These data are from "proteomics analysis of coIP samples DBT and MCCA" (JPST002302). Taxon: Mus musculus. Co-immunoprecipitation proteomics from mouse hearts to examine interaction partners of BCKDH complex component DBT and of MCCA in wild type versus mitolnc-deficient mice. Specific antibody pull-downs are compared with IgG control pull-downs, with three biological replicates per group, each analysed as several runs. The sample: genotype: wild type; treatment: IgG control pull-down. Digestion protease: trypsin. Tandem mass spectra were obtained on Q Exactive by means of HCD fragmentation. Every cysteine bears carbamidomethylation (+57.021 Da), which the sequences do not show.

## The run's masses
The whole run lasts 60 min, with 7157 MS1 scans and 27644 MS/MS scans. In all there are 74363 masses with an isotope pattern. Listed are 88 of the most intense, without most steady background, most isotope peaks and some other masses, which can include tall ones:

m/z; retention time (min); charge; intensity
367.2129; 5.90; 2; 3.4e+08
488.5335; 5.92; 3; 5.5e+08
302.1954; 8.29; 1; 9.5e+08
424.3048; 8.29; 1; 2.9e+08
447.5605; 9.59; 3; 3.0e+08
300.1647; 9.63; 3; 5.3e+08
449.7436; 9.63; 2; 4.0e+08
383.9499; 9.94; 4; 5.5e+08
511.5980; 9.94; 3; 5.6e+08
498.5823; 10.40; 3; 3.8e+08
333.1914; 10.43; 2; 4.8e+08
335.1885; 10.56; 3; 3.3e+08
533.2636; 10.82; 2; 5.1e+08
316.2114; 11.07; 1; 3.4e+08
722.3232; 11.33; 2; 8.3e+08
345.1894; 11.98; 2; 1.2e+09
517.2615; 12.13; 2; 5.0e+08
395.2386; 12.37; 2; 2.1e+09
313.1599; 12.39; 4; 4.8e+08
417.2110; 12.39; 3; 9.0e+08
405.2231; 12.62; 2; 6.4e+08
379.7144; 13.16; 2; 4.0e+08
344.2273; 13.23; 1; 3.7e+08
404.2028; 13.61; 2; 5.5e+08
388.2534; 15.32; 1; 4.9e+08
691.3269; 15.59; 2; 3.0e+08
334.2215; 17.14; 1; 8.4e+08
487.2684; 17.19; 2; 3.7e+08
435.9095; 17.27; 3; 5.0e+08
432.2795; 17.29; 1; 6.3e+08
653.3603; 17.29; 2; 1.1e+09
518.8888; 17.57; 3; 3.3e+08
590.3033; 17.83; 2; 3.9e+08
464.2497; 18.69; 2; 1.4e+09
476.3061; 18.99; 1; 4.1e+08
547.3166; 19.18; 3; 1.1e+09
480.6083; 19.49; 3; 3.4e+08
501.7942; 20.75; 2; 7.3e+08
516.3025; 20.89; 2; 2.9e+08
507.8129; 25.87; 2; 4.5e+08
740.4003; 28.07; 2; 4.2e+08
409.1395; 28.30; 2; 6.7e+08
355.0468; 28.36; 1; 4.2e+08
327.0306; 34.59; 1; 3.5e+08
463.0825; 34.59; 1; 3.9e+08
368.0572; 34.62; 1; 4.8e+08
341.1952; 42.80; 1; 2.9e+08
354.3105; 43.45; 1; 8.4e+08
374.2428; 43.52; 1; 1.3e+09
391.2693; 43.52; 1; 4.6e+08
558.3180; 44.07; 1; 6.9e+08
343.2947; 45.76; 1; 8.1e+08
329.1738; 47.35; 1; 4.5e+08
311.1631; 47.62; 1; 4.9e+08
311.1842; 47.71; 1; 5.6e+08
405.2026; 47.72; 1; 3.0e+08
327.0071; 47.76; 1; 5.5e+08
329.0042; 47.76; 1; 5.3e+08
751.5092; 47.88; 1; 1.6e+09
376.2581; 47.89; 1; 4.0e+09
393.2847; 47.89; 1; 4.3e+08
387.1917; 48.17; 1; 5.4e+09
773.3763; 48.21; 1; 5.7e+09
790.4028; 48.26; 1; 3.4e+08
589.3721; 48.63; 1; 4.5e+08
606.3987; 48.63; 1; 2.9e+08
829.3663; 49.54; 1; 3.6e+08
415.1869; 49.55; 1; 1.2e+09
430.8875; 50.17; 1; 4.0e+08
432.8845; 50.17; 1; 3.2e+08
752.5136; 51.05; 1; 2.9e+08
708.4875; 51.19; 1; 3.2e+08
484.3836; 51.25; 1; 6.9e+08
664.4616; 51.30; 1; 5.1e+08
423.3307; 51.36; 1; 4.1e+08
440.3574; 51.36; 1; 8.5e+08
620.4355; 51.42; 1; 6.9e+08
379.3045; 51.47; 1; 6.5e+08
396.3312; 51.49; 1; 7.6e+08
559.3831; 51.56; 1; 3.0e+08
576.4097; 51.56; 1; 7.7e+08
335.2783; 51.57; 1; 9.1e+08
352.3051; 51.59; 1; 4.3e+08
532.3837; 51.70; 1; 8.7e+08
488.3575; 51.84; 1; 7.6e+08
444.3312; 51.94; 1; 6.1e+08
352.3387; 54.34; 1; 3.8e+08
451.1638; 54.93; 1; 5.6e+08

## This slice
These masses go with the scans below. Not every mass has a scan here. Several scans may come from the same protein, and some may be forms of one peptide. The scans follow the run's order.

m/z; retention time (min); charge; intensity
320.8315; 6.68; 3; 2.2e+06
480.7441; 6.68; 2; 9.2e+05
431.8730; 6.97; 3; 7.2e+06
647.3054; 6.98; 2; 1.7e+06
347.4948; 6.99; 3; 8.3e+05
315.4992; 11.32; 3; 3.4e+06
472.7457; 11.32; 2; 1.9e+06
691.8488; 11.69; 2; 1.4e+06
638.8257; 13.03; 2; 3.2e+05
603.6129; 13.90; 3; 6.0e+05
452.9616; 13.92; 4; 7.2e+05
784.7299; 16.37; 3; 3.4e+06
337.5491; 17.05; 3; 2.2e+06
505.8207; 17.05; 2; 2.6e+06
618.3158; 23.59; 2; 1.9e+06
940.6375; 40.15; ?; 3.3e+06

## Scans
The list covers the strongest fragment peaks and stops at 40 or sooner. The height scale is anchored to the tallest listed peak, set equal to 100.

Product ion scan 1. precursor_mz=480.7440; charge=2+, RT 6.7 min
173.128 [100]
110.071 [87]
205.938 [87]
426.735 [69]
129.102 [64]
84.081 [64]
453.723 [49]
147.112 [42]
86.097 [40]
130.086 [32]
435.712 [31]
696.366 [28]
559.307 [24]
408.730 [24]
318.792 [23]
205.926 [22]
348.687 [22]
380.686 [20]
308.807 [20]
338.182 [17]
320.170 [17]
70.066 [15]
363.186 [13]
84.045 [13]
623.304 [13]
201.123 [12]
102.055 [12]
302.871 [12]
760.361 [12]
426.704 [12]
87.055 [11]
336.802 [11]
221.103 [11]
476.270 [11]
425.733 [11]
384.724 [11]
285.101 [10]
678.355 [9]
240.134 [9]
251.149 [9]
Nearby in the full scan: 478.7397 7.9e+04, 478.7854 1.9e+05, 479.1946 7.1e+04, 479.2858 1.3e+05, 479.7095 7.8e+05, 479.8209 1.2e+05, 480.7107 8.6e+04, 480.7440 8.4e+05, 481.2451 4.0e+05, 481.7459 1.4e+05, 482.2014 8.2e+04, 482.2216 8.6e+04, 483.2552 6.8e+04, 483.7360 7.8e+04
Likeliest peptide: SLHM[+15.9949]LSEK
Posterior probability: 99%
Source protein: Nebulette (Nebl, B7ZCI2)
Annotation: imm E-H2O (84.045); imm K-NH3 (84.081); imm L/I (86.097); imm E (102.055); imm H (110.071); y1-H2O (129.102); y1-NH3 (130.086); y1 (147.112); a2 (173.128); b2 (201.123); b3-H2O (320.170); b3 (338.182); y6-CH4SO++ (348.687); y3 (363.186); y6++ (380.686); y4 (476.270); y5-CH4SO (559.307); y5 (623.304); y6-CH4SO (696.366); y6 (760.361)

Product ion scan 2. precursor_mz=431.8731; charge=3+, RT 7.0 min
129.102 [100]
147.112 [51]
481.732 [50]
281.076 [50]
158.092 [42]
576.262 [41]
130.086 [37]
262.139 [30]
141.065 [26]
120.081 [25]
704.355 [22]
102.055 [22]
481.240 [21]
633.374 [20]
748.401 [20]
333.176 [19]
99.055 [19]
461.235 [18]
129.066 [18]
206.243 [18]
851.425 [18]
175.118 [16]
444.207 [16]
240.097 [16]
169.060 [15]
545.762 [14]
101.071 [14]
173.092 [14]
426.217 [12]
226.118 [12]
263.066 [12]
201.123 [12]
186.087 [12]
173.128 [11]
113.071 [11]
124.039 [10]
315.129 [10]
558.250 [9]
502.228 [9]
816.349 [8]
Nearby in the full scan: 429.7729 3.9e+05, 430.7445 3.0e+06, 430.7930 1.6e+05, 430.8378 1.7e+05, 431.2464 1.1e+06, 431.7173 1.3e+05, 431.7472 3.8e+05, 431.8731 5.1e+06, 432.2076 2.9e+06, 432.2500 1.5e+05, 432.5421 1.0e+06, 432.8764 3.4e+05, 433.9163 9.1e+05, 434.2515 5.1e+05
Likeliest peptide: NAEQFKDQADK
Posterior probability: 99%
Source protein: Myosin-9 (Myh9, Q8VDD5)
Annotation: imm Q (101.071); imm E (102.055); imm F (120.081); y1-H2O (129.102); y1-NH3 (130.086); y1 (147.112); a2 (158.092); b2-NH3 (169.060); b2 (186.087); y2 (262.139); b3 (315.129); y3 (333.176); y7++ (426.217); y4-NH3 (444.207); y4 (461.235); y8-H2O++ (481.240); y8-NH3++ (481.732); y9-H2O++ (545.762); y5-H2O (558.250); y5 (576.262); y6 (704.355); b7-NH3 (816.349); y7 (851.425)

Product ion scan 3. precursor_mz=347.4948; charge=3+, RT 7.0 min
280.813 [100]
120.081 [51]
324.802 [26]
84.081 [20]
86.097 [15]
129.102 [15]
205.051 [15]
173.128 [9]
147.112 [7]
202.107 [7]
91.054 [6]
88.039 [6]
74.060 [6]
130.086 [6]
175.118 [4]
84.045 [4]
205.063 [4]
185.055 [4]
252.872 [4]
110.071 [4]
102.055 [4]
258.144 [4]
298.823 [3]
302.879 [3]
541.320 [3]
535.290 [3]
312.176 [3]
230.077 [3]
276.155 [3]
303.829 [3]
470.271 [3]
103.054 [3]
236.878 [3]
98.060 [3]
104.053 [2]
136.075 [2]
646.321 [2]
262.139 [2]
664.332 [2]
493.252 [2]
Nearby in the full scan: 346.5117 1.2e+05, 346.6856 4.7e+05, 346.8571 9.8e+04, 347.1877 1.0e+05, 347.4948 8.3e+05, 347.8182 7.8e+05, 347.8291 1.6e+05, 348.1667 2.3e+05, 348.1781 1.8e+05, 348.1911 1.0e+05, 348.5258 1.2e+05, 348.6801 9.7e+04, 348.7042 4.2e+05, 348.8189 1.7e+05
Likeliest peptide: FDNEMKEK
Posterior probability: 95%
Source protein: Nebulette (Nebl, B7ZCI2)
Annotation: y1++ (74.060); imm E-H2O (84.045); imm K-NH3 (84.081); imm D (88.039); imm E (102.055); imm M (104.053); imm F (120.081); y1-H2O (129.102); y1-NH3 (130.086); y1 (147.112); y2-H2O (258.144); y2 (276.155); y4 (535.290); y5-H2O (646.321); y5 (664.332)

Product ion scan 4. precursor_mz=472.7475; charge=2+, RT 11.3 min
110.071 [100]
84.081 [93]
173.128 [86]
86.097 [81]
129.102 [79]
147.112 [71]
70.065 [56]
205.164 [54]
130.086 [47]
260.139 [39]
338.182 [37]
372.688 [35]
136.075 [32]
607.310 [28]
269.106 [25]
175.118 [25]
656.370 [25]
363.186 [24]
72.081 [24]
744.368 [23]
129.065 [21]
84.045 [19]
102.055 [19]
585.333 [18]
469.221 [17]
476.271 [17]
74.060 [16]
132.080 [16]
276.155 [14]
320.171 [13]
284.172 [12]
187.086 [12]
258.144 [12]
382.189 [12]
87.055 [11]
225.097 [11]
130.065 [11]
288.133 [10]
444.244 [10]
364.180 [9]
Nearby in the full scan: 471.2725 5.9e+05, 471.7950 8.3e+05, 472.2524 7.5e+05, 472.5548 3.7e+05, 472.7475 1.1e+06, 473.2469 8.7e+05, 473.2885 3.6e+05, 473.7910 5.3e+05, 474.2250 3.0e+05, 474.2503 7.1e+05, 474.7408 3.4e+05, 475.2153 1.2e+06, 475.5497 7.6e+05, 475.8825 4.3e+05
Relative to scan 1, this peptide measures about 15.99 Da lighter. Shared peaks include that scan's b3, y1, y3 and y4. Moved by the same mass, divided by the ion's charge: that scan's y5 to 607.310, y6 to 744.368, y6++ to 372.688.
Likeliest peptide: SLHMLSEK
Posterior probability: 99%
Source protein: Nebulette (Nebl, B7ZCI2)
Annotation: imm E-H2O (84.045); imm K-NH3 (84.081); imm L/I (86.097); imm E (102.055); imm H (110.071); y1-H2O (129.102); y1-NH3 (130.086); y1 (147.112); a2 (173.128); y2-H2O (258.144); int(HM) (269.106); y2 (276.155); b3-H2O (320.171); b3 (338.182); y3 (363.186); y6++ (372.688); int(LHM) (382.189); b4 (469.221); y4 (476.271); y5 (607.310); y6 (744.368)

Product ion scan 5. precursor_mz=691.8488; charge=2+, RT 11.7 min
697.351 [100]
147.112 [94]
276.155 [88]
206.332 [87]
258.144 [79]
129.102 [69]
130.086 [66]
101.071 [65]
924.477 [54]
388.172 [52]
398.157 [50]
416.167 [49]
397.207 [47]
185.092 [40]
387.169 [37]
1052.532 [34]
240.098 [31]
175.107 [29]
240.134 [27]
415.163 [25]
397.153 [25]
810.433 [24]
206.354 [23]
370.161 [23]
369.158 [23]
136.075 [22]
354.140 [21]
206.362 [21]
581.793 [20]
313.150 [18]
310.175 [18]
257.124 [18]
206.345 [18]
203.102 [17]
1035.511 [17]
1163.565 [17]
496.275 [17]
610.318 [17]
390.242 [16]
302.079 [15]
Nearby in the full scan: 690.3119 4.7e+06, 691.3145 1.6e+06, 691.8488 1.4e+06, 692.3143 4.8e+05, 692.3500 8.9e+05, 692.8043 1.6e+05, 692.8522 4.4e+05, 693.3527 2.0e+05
Likeliest peptide: TTQQNISNVSYK
Posterior probability: 99%
Source protein: Nebulette (Nebl, B7ZCI2)
Annotation: imm Q (101.071); y1-H2O (129.102); y1-NH3 (130.086); imm Y (136.075); y1 (147.112); a2 (175.107); b2-H2O (185.092); b2 (203.102); int(QQ) (257.124); y2 (310.175); b3-H2O (313.150); y3 (397.207); y4 (496.275); y10-H2O++ (581.793); y5 (610.318); y6 (697.351); y7 (810.433); y8 (924.477); y9-NH3 (1035.511); y9 (1052.532); y10-NH3 (1163.565)

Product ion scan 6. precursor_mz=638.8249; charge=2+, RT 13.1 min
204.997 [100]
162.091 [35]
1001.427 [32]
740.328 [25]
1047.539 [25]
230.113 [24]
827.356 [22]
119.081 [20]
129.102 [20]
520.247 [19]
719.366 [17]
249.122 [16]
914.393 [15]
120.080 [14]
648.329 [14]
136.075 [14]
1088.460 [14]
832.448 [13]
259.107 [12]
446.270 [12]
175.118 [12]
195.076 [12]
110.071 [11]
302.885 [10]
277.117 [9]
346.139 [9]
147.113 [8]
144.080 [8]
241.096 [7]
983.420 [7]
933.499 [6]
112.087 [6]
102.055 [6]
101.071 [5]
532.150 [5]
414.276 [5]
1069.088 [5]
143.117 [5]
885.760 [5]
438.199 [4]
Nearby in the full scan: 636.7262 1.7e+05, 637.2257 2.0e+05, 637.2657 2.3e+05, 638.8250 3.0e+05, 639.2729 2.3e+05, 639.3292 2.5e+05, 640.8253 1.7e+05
Likeliest peptide: TQNTLASDSLAR
Posterior probability: 99%
Source protein: Uncharacterized protein FLJ45252 homolog (Q6PIU9)
Annotation: imm Q (101.071); imm R-NH3 (112.087); y1 (175.118); b2 (230.113); y4 (446.270); y6 (648.329); y7 (719.366); y8 (832.448); y9 (933.499); y10 (1047.539)

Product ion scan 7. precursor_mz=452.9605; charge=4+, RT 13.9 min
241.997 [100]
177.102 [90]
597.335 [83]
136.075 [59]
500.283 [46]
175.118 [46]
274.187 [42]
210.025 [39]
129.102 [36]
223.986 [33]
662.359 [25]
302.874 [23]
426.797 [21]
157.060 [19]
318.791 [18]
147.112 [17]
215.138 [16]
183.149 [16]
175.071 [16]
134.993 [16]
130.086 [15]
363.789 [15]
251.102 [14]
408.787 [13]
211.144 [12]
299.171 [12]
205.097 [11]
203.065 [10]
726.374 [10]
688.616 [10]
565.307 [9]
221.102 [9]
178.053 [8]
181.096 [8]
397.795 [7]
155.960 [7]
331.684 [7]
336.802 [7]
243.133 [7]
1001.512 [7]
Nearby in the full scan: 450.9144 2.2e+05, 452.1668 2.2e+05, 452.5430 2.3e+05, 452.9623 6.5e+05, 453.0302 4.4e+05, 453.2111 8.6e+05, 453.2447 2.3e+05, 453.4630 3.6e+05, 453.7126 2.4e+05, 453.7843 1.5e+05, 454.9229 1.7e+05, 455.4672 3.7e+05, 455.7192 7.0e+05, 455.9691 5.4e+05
Likeliest peptide: GFSDYTHM[+15.9949]KEPPEVR
Posterior probability: 99%
Source protein: Nebulette (Nebl, B7ZCI2)
Annotation: imm Y (136.075); int(SD-CO) (175.071); y1 (175.118); a2 (177.102); int(SD) (203.065); b2 (205.097); y2 (274.187); y5++ (299.171); y4 (500.283); y5 (597.335); y6 (726.374); y8 (1001.512)

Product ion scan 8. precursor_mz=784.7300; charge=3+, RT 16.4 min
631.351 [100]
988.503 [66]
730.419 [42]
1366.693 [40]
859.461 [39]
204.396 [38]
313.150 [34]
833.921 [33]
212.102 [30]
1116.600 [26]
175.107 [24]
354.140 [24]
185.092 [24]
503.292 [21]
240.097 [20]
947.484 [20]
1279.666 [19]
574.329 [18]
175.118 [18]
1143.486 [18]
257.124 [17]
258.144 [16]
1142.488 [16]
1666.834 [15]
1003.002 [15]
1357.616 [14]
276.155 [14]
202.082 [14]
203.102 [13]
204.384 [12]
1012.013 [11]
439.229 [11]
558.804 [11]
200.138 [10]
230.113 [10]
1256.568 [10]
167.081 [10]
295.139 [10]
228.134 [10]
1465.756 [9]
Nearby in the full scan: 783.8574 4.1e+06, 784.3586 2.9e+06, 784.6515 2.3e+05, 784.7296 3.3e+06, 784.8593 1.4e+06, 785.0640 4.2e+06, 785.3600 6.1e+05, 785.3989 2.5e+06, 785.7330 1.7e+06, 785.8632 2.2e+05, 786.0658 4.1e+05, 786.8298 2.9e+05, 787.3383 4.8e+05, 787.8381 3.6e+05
Relative to scan 5, this peptide measures about 969.49 Da heavier. Shared peaks include that scan's b2. Shifted by that mass: scan 5's y1 to 1116.600 (y11 here), y2 to 1279.666 (y12 here), y3 to 1366.693 (y13 here), y4 to 1465.756 (y14 here), y6 to 1666.834 (y16 here).
Likeliest peptide: TTQQNISNVSYKEEVGAGTAVR
Posterior probability: 99%
Source protein: Nebulette (Nebl, B7ZCI2)
Annotation: a2 (175.107); y1 (175.118); b2-H2O (185.092); int(NI-CO) (200.138); int(SN) (202.082); b2 (203.102); int(TQ-H2O) (212.102); int(NI) (228.134); int(TQ) (230.113); int(QQ) (257.124); int(KE) (258.144); b3-H2O (313.150); y5 (503.292); y11++ (558.804); y6 (574.329); y7 (631.351); y8 (730.419); y16++ (833.921); y9 (859.461); y18++ (947.484); y10 (988.503); y19-NH3++ (1003.002); y11 (1116.600); y12 (1279.666); y13 (1366.693); y14 (1465.756); y16 (1666.834)

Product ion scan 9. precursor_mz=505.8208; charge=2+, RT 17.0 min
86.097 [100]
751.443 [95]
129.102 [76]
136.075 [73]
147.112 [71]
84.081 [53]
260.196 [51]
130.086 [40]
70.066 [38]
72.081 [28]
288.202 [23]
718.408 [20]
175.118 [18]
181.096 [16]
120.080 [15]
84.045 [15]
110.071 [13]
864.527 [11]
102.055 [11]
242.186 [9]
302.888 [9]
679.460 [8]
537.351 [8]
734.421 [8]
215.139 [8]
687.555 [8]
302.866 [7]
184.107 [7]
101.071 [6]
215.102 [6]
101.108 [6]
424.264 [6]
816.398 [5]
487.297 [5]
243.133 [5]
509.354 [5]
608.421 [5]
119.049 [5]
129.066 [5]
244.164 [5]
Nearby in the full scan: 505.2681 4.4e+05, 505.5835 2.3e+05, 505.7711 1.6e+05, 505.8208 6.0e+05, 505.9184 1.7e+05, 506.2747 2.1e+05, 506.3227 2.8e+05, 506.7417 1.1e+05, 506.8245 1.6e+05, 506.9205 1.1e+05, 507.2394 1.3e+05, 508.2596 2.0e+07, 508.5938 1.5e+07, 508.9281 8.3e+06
Likeliest peptide: RPGIIVDLK
Posterior probability: 98%
Source protein: Nebulette (Nebl, B7ZCI2)
Annotation: imm P (70.066); imm V (72.081); imm K-NH3 (84.081); imm L/I (86.097); imm K (101.108); y1-H2O (129.102); y1-NH3 (130.086); y1 (147.112); int(VD) (215.102); y2-H2O (242.186); y2 (260.196); b4 (424.264); a5 (509.354); b5 (537.351); b7-NH3 (734.421); b7 (751.443); b8 (864.527)

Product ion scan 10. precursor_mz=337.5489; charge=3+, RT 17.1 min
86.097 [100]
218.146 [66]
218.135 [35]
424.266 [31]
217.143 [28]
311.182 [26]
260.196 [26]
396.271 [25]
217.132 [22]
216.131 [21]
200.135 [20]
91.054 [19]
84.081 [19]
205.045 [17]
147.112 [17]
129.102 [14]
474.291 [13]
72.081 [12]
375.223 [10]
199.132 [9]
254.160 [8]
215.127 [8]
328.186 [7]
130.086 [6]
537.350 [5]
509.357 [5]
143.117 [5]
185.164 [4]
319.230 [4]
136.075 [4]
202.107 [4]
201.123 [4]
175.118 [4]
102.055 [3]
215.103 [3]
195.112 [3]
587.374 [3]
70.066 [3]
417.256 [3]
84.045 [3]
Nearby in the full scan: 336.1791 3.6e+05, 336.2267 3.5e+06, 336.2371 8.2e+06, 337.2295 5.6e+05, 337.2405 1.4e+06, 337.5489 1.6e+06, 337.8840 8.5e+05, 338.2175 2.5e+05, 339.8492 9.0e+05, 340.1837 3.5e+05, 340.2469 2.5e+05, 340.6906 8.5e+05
Same neutral mass as scan 9, in a different charge state and at about the same time. The peaks in common include scan 9's b4, b5, y1 and y2.
Likeliest peptide: RPGIIVDLK
Posterior probability: 99%
Source protein: Nebulette (Nebl, B7ZCI2)
Annotation: imm P (70.066); imm V (72.081); imm K-NH3 (84.081); imm L/I (86.097); y1-H2O (129.102); y1-NH3 (130.086); y1 (147.112); int(VD) (215.103); b2 (254.160); y2 (260.196); b3 (311.182); int(IVD) (328.186); y3 (375.223); a4 (396.271); b4 (424.266); y4 (474.291); a5 (509.357); b5 (537.350); y5 (587.374)

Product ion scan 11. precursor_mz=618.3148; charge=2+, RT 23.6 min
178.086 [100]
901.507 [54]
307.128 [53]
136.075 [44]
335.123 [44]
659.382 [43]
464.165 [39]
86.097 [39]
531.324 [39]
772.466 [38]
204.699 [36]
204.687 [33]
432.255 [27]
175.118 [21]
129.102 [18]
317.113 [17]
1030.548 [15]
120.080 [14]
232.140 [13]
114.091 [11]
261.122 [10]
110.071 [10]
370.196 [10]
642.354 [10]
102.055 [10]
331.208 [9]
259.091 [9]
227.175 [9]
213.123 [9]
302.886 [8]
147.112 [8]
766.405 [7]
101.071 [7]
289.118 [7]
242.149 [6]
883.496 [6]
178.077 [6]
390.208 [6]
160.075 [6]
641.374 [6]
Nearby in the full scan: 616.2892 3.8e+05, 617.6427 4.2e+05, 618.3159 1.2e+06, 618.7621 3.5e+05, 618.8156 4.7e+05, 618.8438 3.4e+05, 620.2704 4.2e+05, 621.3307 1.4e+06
Likeliest peptide: [+42.0106]-YEELQVTVGR
Posterior probability: 85%
Source protein: Keratin, type II cytoskeletal 2 epidermal (KRT2, P35908, Homo sapiens) (or a close relative), a common contaminant
Annotation: imm L/I (86.097); imm Q (101.071); imm E (102.055); imm Y (136.075); y1 (175.118); a1 (178.086); y2 (232.140); int(LQ) (242.149); int(EE) (259.091); a2 (307.128); b2-H2O (317.113); y3 (331.208); b2 (335.123); y4 (432.255); b3 (464.165); y5 (531.324); y6-H2O (641.374); y6-NH3 (642.354); y6 (659.382); y7 (772.466); y8-H2O (883.496); y8 (901.507); y9 (1030.548)

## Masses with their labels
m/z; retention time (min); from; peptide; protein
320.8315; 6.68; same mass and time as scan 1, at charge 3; SLHM[+15.9949]LSEK; Nebl
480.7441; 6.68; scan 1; SLHM[+15.9949]LSEK; Nebl
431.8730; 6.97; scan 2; NAEQFKDQADK; Myh9
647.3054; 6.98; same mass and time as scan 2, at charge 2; NAEQFKDQADK; Myh9
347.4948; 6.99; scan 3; FDNEMKEK; Nebl
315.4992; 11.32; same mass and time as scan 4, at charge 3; SLHMLSEK; Nebl
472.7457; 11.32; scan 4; SLHMLSEK; Nebl
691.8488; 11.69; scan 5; TTQQNISNVSYK; Nebl
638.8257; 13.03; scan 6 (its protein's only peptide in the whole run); TQNTLASDSLAR; Uncharacterized protein FLJ45252 homolog (Q6PIU9) (rests on one peptide)
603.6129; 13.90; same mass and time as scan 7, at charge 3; GFSDYTHM[+15.9949]KEPPEVR; Nebl
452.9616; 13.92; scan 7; GFSDYTHM[+15.9949]KEPPEVR; Nebl
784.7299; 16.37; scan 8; TTQQNISNVSYKEEVGAGTAVR; Nebl
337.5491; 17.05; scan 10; RPGIIVDLK; Nebl
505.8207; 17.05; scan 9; RPGIIVDLK; Nebl
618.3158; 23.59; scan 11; [+42.0106]-YEELQVTVGR; KRT2 of Homo sapiens (or a close relative), a contaminant
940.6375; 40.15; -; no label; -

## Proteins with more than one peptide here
- Scans 1, 3, 4, 5, 7, 8, 9 and 10: 6 peptides of Nebulette (Nebl, B7ZCI2). These scans cover residues 135-149, 235-242, 585-606, 834-842 and 865-872 of its 1014 residues.